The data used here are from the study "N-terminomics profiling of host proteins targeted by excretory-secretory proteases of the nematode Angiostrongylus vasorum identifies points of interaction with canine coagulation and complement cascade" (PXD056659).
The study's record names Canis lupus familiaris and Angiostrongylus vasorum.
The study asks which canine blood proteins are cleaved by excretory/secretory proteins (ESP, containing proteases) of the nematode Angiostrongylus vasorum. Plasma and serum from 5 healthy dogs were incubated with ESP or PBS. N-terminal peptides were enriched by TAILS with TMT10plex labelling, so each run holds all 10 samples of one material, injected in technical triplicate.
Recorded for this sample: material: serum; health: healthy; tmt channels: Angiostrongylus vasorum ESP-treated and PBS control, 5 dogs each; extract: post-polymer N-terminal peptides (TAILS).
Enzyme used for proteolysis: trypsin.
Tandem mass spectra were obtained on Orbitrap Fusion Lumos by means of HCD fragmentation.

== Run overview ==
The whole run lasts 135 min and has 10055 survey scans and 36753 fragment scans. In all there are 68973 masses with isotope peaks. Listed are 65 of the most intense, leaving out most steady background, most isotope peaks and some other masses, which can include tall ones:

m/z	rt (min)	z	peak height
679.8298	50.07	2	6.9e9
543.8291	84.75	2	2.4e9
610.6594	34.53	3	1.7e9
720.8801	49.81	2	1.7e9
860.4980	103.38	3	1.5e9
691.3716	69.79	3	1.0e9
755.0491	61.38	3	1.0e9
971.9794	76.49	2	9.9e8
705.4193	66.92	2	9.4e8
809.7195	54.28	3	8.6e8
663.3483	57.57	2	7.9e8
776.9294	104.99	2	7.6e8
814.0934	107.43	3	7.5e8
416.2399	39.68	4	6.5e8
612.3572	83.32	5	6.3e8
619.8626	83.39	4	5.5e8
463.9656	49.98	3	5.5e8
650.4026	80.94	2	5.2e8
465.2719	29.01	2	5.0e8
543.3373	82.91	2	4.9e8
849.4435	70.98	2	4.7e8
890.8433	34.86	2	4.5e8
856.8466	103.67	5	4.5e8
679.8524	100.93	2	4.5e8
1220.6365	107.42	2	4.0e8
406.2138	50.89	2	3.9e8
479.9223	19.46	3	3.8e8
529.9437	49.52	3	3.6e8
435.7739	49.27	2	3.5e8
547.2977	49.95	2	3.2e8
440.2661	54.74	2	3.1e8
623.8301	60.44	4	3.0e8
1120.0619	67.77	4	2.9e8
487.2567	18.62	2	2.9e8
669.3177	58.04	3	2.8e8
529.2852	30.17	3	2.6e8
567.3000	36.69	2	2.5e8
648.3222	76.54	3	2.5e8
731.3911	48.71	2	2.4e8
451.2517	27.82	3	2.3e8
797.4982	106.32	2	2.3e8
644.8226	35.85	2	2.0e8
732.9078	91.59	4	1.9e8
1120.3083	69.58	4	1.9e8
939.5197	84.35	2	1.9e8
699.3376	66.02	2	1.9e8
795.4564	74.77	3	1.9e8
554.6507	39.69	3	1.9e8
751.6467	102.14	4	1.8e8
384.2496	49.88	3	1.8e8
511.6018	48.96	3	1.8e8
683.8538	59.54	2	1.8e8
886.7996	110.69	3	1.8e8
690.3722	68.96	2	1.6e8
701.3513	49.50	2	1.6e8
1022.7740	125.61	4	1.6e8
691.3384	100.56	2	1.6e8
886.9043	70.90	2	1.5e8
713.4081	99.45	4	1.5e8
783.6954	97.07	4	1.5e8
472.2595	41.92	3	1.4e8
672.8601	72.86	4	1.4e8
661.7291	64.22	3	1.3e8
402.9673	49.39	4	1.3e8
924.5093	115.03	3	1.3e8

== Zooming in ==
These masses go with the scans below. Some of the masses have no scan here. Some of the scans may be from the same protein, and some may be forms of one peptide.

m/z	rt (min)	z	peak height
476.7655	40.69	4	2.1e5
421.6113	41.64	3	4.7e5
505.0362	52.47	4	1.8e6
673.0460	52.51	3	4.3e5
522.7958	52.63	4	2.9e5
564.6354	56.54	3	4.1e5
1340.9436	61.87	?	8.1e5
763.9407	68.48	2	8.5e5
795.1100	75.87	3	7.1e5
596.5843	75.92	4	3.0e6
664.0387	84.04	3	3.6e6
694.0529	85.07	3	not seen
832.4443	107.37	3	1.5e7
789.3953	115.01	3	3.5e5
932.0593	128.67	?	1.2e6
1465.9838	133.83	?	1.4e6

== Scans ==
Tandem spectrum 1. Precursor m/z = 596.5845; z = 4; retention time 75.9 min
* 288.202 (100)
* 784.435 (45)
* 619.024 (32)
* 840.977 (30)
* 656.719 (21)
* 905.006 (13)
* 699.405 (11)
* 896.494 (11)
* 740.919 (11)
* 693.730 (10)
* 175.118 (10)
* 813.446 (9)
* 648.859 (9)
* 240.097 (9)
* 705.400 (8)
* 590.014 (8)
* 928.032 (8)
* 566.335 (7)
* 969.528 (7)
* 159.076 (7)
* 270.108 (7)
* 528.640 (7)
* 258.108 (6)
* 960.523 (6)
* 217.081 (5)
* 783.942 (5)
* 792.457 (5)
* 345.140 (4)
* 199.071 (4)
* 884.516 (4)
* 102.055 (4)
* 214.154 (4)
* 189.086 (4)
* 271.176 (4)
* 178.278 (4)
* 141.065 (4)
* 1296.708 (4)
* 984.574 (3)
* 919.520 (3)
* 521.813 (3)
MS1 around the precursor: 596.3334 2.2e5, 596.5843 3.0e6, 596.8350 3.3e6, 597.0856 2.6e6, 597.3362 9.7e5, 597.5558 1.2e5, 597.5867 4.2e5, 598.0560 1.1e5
Identified fragments: 175.118 y1 +R, 288.202 y2 +L, 813.446 y7, 792.457 y12++, 528.640 y12+++, 566.335 y13+++ +L, 884.516 y14++ +A, 590.014 y14+++, 928.032 y15++ +S, 619.024 y15+++, 984.574 y16++ +L, 656.719 y16+++, 699.405 y17+++ +Q, 159.076 b2 +AS, 271.176 y2-NH3, 783.942 y12-NH3++, 919.520 y15-NH3++, 141.065 b2-H2O, 270.108 b3-H2O, 189.086 int(SE-CO), 199.071 int(SE-H2O), 217.081 int(SE), 240.097 int(EQ-H2O), 258.108 int(EQ), 345.140 int(SEQ), 102.055 imm(E)
ID: ASEQLSALGEK[TMT6plex]ARPALEDLR [0.99]

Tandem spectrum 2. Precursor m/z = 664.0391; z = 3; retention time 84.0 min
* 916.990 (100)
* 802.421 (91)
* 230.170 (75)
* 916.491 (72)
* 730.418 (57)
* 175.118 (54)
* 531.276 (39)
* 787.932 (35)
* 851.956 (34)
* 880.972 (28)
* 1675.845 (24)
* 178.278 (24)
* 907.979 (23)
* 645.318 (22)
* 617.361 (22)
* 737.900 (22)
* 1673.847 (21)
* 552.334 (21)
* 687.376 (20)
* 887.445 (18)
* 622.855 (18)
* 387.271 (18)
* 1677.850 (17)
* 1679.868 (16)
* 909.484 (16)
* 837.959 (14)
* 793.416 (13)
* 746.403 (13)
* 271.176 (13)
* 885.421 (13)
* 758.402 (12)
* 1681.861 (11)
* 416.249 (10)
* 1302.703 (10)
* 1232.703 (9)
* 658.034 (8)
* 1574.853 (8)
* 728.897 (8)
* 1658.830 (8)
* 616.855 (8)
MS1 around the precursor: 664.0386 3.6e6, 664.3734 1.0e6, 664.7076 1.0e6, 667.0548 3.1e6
Identified fragments: 175.118 y1 +R, 387.271 y3 +VL, 617.361 y5 +TE, 746.403 y6 +E, 552.334 y7++ +K[TMT6plex], 1232.703 y8 +E, 616.855 y8++, 730.418 y10++ +NL, 1574.853 y11 +D, 787.932 y11++, 416.249 b1 +[TMT6plex]-W, 531.276 b2 +D, 645.318 b3 +N, 758.402 b4 +L, 887.445 b5 +E, 622.855 b6++ +K[TMT6plex], 687.376 b7++ +E, 737.900 b8++ +T, 802.421 b9++ +E, 851.956 b10++ +V, 271.176 y2-NH3, 728.897 b8-H2O++, 793.416 b9-H2O++, 658.034 prec-H2O+++, 230.170 whole tag
ID: [TMT6plex]-WDNLEK[TMT6plex]ETEVLR [0.99]

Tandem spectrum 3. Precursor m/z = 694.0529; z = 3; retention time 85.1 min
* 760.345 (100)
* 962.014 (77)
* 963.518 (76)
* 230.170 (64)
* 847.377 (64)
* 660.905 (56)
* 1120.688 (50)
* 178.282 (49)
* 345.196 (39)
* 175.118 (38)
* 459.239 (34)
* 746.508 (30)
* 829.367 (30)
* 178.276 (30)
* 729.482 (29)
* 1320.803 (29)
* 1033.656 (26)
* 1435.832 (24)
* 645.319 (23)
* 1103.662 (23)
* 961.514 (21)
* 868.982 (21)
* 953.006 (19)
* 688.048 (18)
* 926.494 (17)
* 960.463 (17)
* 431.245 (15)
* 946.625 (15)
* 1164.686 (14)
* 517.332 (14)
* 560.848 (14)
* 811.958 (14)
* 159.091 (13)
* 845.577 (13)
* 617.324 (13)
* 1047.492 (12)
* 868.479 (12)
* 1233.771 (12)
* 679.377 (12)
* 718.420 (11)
Identified fragments: 175.118 y1 +R, 746.508 y4 +TK[TMT6plex]L, 845.577 y5 +V, 946.625 y6 +T, 1033.656 y7 +S, 517.332 y7++, 1120.688 y8 +S, 560.848 y8++, 1233.771 y9 +L, 1320.803 y10 +S, 660.905 y10++, 1435.832 y11 +D, 718.420 y11++, 868.479 y13++ +NW, 345.196 b1 +[TMT6plex]-D, 459.239 b2 +N, 645.319 b3 +W, 760.345 b4 +D, 847.377 b5 +S, 960.463 b6 +L, 1047.492 b7 +S, 729.482 y4-NH3, 1103.662 y8-NH3, 829.367 b5-H2O, 431.245 a2, 617.324 a3, 688.048 prec-H2O+++, 159.091 imm(W), 230.170 whole tag, 868.982 y13++ isotope
ID: [TMT6plex]-DNWDSLSSTVTK[TMT6plex]LR [0.99]

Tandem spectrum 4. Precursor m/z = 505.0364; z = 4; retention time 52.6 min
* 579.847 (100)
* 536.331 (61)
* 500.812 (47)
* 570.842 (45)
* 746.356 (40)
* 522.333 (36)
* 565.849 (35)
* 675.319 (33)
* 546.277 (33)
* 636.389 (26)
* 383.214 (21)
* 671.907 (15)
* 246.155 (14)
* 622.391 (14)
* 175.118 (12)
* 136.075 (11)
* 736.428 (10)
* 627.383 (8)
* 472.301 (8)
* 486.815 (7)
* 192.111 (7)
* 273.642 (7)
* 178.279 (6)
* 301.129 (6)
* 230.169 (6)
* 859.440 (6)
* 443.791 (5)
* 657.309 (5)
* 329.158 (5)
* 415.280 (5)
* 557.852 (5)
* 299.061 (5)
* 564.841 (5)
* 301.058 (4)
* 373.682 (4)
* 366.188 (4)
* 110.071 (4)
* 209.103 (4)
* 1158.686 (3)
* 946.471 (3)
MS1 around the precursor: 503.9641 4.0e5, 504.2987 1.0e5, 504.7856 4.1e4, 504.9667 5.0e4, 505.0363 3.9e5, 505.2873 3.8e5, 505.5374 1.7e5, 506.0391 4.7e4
Identified fragments: 175.118 y1 +R, 246.155 y2 +A, 383.214 y3 +H, 192.111 y3++, 546.277 y4 +Y, 273.642 y4++, 675.319 y5 +E, 746.356 y6 +A, 373.682 y6++, 859.440 y7 +L, 946.471 y8 +S, 415.280 b3++ +[TMT6plex]-LK[TMT6plex]E, 443.791 b4++ +G, 472.301 b5++ +G, 500.812 b6++ +G, 536.331 b7++ +A, 1158.686 b8 +S, 579.847 b8++, 636.389 b9++ +L, 671.907 b10++ +A, 736.428 b11++ +E, 366.188 y3-NH3, 657.309 y5-H2O, 329.158 y5-H2O++, 570.842 b8-H2O++, 627.383 b9-H2O++, 209.103 int(HA), 301.129 int(YH), 110.071 imm(H), 136.075 imm(Y), 230.169 whole tag
ID: [TMT6plex]-LK[TMT6plex]EGGGASLAEYHAR [0.99]

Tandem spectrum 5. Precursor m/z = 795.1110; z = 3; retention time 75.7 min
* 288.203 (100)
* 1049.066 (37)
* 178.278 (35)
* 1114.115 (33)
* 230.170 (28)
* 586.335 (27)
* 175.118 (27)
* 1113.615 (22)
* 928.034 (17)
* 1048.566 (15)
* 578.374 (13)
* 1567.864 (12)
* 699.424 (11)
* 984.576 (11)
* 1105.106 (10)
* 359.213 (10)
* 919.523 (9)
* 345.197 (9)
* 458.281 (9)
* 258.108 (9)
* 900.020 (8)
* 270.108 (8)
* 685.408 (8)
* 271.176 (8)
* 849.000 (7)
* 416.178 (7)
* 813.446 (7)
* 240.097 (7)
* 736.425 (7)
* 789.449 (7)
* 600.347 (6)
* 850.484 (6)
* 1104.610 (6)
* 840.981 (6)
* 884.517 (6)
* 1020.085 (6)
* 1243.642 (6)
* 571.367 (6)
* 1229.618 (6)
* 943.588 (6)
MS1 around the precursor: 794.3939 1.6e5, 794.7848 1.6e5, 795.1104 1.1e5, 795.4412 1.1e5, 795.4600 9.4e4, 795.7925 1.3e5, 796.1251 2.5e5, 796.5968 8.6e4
The same neutral mass as scan 1, at another charge and at about the same time. Shared peaks include scan 1's y1, y2, y7, y14++, y15++ and y16++.
Identified fragments: 175.118 y1 +R, 288.203 y2 +L, 813.446 y7, 699.424 y10++ +K[TMT6plex]AR, 849.000 y13++ +LGE, 884.517 y14++ +A, 928.034 y15++ +S, 984.576 y16++ +L, 416.178 b4, 1048.566 b18++, 1105.106 b19++ +L, 271.176 y2-NH3, 919.523 y15-NH3++, 1104.610 y18-NH3++, 270.108 b3-H2O, 240.097 int(EQ-H2O), 258.108 int(EQ), 230.170 whole tag
ID: ASEQLSALGEK[TMT6plex]ARPALEDLR [0.90]

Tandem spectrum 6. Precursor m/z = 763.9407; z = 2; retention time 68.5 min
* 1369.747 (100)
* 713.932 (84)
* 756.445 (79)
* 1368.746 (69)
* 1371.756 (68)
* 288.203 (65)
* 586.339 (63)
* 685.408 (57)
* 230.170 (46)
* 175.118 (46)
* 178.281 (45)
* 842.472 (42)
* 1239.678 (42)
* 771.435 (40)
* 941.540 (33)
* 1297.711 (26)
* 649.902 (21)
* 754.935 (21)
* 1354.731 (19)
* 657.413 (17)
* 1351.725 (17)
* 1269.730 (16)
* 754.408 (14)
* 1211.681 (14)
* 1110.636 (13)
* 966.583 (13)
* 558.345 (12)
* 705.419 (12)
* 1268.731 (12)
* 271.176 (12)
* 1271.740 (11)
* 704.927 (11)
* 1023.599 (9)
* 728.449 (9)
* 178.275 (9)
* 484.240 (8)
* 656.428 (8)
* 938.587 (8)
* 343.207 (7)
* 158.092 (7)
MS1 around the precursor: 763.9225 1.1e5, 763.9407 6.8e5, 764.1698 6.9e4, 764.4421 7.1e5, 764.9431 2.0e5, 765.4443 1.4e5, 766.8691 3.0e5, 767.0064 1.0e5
Identified fragments: 175.118 y1 +R, 288.203 y2 +L, 771.435 y7, 842.472 y8 +A, 941.540 y9 +V, 586.339 b2 +[TMT6plex]-QK[Succinyl], 685.408 b3 +V, 756.445 b4 +A, 966.583 b6 +PL, 1023.599 b7 +G, 1110.636 b8 +S, 1239.678 b9 +E, 158.092 y1-NH3, 271.176 y2-NH3, 754.408 y7-NH3, 558.345 a2, 657.413 a3, 728.449 a4, 938.587 a6, 1211.681 a9, 754.935 prec-H2O++, 484.240 int(PLGSE), 230.170 whole tag
ID: [TMT6plex]-QK[Succinyl]VAPLGSELR [0.90]

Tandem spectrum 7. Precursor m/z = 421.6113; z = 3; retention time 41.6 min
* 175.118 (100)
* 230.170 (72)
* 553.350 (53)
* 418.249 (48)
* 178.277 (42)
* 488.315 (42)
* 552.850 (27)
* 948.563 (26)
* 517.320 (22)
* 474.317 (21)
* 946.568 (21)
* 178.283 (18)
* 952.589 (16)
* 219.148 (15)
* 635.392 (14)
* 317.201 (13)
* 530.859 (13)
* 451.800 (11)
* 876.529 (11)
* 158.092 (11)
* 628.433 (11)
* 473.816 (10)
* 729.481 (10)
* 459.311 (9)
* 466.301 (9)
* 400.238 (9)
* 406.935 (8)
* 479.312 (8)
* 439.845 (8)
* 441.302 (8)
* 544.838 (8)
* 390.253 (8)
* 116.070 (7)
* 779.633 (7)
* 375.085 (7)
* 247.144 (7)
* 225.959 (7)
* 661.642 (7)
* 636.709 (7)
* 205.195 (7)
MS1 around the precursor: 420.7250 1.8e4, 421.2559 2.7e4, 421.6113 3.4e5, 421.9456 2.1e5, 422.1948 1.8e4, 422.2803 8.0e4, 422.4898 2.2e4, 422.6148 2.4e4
Identified fragments: 175.118 y1 +R, 473.816 y6++, 317.201 b1 +[TMT6plex]-S, 418.249 b2 +T, 517.320 b3 +V, 488.315 b5++ +TK[TMT6plex], 158.092 y1-NH3, 628.433 y3-NH3, 729.481 y4-NH3, 400.238 b2-H2O, 479.312 b5-H2O++, 390.253 a2, 230.170 whole tag
ID: [TMT6plex]-STVTK[TMT6plex]LR [0.98]

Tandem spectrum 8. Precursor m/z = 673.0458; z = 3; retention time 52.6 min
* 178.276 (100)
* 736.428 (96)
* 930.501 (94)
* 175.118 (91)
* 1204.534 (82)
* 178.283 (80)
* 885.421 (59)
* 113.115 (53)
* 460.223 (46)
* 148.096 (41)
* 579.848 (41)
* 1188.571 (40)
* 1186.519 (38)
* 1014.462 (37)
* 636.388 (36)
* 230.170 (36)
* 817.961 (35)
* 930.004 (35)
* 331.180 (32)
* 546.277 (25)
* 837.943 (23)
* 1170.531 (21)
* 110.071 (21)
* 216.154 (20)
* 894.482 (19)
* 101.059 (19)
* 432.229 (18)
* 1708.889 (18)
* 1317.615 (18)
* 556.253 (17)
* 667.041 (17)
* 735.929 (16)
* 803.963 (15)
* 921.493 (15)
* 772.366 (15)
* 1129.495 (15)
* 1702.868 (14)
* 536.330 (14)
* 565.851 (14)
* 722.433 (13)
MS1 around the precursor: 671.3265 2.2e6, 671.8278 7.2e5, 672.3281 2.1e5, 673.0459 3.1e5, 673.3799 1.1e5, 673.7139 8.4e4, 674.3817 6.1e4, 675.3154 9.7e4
The same neutral mass as scan 4, at another charge and at about the same time. Shared peaks include scan 4's b7++, b8++, b9++, b11++, y1 and y4.
Identified fragments: 175.118 y1 +R, 546.277 y4 +YHA, 1188.571 y12, 1317.615 y13 +E, 837.943 y14++ +K[TMT6plex], 536.330 b7++, 579.848 b8++ +S, 636.388 b9++ +L, 736.428 b11++ +AE, 817.961 b12++ +Y, 667.041 prec-H2O+++, 110.071 imm(H), 230.170 whole tag
ID: [TMT6plex]-LK[TMT6plex]EGGGASLAEYHAR [0.99]

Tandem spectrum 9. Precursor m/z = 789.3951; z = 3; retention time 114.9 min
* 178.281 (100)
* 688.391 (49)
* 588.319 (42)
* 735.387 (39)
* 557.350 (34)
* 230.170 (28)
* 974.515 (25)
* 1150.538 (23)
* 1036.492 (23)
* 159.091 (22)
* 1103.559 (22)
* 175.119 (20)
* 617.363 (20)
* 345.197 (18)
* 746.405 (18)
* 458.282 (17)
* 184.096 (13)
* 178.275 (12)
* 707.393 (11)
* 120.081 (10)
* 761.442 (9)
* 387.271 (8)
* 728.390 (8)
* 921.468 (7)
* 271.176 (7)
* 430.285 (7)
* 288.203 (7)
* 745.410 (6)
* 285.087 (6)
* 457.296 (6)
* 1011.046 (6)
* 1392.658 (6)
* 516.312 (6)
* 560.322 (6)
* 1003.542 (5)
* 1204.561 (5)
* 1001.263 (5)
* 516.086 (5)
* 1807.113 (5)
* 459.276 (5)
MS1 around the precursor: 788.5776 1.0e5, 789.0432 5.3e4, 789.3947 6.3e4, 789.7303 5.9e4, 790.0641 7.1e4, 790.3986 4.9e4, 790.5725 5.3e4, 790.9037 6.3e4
Compared with scan 2, this peptide measures about 376.07 Da heavier. Recurring here: scan 2's y1, y3, y5 and y6.
Identified fragments: 175.119 y1 +R, 288.203 y2 +L, 387.271 y3 +V, 516.312 y4 +E, 617.363 y5 +T, 746.405 y6 +E, 974.515 y7 +K[Succinyl], 1103.559 y8 +E, 459.276 b2 +[TMT6plex]-TQ, 588.319 b3 +E, 735.387 b4 +F, 921.468 b5 +W, 1036.492 b6 +D, 1150.538 b7 +N, 1392.658 b9 +LE, 271.176 y2-NH3, 728.390 y6-H2O, 560.322 a3, 707.393 a4, 120.081 imm(F), 159.091 imm(W), 230.170 whole tag
ID: [TMT6plex]-TQEFWDNLEK[Succinyl]ETEVLR [0.90]

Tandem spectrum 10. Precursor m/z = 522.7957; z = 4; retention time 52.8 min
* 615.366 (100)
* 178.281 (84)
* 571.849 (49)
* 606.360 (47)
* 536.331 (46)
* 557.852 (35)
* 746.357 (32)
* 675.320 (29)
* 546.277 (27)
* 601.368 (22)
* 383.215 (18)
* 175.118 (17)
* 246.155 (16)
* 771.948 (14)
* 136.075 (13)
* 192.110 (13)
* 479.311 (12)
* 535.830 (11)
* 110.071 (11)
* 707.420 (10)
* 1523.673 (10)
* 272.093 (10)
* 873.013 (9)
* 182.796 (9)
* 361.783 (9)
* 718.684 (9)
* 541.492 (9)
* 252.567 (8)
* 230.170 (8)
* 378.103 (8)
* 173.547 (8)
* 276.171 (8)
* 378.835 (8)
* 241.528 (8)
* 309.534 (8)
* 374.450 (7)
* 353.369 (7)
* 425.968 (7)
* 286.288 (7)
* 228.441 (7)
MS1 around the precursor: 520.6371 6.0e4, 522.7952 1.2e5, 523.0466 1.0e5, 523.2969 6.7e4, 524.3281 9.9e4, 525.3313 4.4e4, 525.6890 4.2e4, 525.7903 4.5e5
Compared with scan 4, this peptide measures about 71.04 Da heavier. Recurring here: scan 4's y1, y2, y3, y3++, y4, y5 and y6. Moved by the same mass, divided by the ion's charge: that scan's b4++ to 479.311 (b5++ here), b6++ to 536.331 (b7++ here), b7++ to 571.849 (b8++ here), b8++ to 615.366 (b9++ here), b10++ to 707.420 (b11++ here).
Identified fragments: 175.118 y1 +R, 246.155 y2 +A, 383.215 y3 +H, 192.110 y3++, 546.277 y4 +Y, 675.320 y5 +E, 746.357 y6 +A, 479.311 b5++, 536.331 b7++ +GG, 571.849 b8++ +A, 615.366 b9++ +S, 707.420 b11++ +LA, 771.948 b12++ +E, 606.360 b9-H2O++, 110.071 imm(H), 136.075 imm(Y), 230.170 whole tag
ID: [TMT6plex]-ALK[TMT6plex]EGGGASLAEYHAR [0.99]

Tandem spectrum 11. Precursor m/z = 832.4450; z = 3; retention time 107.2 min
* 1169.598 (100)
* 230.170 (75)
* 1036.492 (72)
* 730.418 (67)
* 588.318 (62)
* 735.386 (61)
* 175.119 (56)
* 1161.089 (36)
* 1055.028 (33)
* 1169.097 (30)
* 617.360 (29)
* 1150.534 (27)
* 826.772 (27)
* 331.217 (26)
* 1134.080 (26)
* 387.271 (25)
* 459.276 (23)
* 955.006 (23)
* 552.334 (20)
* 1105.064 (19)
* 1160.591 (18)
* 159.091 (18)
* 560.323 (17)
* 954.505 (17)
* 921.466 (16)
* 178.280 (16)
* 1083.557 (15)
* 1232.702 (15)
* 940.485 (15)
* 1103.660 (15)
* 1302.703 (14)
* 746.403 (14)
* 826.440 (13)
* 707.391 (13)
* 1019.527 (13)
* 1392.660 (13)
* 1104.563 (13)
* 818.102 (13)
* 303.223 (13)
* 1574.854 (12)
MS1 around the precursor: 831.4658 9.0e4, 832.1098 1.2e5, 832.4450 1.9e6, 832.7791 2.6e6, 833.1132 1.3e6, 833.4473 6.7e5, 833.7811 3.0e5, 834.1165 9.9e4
Against scan 9, this peptide measures about 129.15 Da heavier. The peaks in common include scan 9's b5, b6, b7, b9, y1, y3, y5 and y6. Shifted by that mass: scan 9's y7 to 1103.660, y8 to 1232.702.
Identified fragments: 175.119 y1 +R, 387.271 y3 +VL, 617.360 y5 +TE, 746.403 y6 +E, 1103.660 y7 +K[TMT6plex], 552.334 y7++, 1232.702 y8 +E, 730.418 y10++ +NL, 1574.854 y11 +D, 954.505 y13++ +FW, 331.217 b1 +[TMT6plex]-T, 459.276 b2 +Q, 588.318 b3 +E, 735.386 b4 +F, 921.466 b5 +W, 1036.492 b6 +D, 1150.534 b7 +N, 1392.660 b9 +LE, 1055.028 b13++, 1104.563 b14++ +V, 303.223 a1, 560.323 a3, 707.391 a4, 826.440 prec-H2O+++, 826.772 prec-NH3+++, 159.091 imm(W), 230.170 whole tag, 955.006 y13++ isotope, 1105.064 b14++ isotope
ID: [TMT6plex]-TQEFWDNLEK[TMT6plex]ETEVLR [0.99]

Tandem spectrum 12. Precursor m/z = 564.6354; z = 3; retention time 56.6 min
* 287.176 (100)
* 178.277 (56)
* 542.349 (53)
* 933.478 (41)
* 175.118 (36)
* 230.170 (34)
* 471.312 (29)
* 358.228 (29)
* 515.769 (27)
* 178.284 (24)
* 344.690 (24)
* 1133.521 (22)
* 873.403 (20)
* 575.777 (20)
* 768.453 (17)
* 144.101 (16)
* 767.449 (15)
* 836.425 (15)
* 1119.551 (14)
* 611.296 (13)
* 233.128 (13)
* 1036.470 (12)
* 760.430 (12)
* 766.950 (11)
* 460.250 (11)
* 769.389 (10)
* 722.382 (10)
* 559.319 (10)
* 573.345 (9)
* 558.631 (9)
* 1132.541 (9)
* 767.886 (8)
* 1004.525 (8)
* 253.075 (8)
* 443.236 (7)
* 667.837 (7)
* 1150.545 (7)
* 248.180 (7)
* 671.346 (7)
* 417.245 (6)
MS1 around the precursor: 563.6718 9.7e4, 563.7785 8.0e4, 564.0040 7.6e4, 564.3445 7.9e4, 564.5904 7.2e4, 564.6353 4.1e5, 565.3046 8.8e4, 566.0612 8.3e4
Identified fragments: 175.118 y1 +R, 573.345 y4 +LRE, 287.176 y4++, 344.690 y5++ +D, 1150.545 y9, 575.777 y9++, 611.296 y10++ +A, 667.837 y11++ +L, 358.228 b1 +[TMT6plex]-Q, 471.312 b2 +L, 542.349 b3 +A, 1004.525 b7, 1119.551 b8 +D, 443.236 y3-NH3, 671.346 y5-NH3, 873.403 y7-NH3, 1036.470 y8-NH3, 1132.541 y9-H2O, 1133.521 y9-NH3, 558.631 prec-H2O+++, 230.170 whole tag
ID: [TMT6plex]-QLAPYSDDLRER [0.99]

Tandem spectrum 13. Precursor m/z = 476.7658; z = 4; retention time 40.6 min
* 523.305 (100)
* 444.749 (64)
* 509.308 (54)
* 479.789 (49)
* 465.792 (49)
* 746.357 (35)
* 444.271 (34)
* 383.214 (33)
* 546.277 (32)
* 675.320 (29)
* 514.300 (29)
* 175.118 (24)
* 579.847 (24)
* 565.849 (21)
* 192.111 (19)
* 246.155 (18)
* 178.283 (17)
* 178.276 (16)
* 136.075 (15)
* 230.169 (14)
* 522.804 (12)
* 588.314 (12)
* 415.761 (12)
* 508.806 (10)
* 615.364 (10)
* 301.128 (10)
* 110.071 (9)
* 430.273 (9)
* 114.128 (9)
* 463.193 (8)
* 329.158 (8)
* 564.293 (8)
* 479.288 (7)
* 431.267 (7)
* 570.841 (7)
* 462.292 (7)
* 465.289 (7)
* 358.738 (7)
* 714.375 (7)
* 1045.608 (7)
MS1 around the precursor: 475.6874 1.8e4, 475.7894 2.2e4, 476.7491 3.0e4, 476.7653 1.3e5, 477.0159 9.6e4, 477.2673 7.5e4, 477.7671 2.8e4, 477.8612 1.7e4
Relative to scan 8, this peptide measures about 113.08 Da lighter. Recurring here: that scan's y1 and y4. Moved by the same mass, divided by the ion's charge: that scan's b7++ to 479.789 (b6++ here), b8++ to 523.305 (b7++ here), b9++ to 579.847 (b8++ here).
Identified fragments: 175.118 y1 +R, 246.155 y2 +A, 383.214 y3 +H, 192.111 y3++, 546.277 y4 +Y, 675.320 y5 +E, 746.357 y6 +A, 358.738 b2++ +[TMT6plex]-K[TMT6plex]E, 415.761 b4++ +GG, 444.271 b5++ +G, 479.789 b6++ +A, 1045.608 b7 +S, 523.305 b7++, 579.847 b8++ +L, 615.364 b9++ +A, 329.158 y5-H2O++, 514.300 b7-H2O++, 570.841 b8-H2O++, 301.128 int(YH), 110.071 imm(H), 136.075 imm(Y), 230.169 whole tag
ID: [TMT6plex]-K[TMT6plex]EGGGASLAEYHAR [0.99]

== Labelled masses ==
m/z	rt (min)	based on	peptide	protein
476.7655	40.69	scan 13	[TMT6plex]-K[TMT6plex]EGGGASLAEYHAR	APOA1
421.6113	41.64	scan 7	[TMT6plex]-STVTK[TMT6plex]LR	APOA1
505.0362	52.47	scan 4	[TMT6plex]-LK[TMT6plex]EGGGASLAEYHAR	APOA1
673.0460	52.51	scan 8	[TMT6plex]-LK[TMT6plex]EGGGASLAEYHAR	APOA1
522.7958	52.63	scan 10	[TMT6plex]-ALK[TMT6plex]EGGGASLAEYHAR	APOA1
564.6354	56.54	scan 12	[TMT6plex]-QLAPYSDDLRER	APOA1
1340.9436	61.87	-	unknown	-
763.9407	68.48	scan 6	[TMT6plex]-QK[Succinyl]VAPLGSELR	APOA1
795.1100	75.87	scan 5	ASEQLSALGEK[TMT6plex]ARPALEDLR	APOA1
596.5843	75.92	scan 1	ASEQLSALGEK[TMT6plex]ARPALEDLR	APOA1
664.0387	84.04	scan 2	[TMT6plex]-WDNLEK[TMT6plex]ETEVLR	APOA1
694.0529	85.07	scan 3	[TMT6plex]-DNWDSLSSTVTK[TMT6plex]LR	APOA1
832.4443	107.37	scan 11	[TMT6plex]-TQEFWDNLEK[TMT6plex]ETEVLR	APOA1
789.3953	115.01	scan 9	[TMT6plex]-TQEFWDNLEK[Succinyl]ETEVLR	APOA1
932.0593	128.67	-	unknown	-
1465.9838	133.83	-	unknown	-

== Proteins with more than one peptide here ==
- Scans 1, 2, 3, 4, 5, 6, 7, 8, 9, 10, 11, 12 and 13: 10 peptides of Apolipoprotein A-I (APOA1, P02648, Canis lupus). These scans cover residues 71-84, 91-106, 140-150, 185-196 and 203-238 of its 266 residues.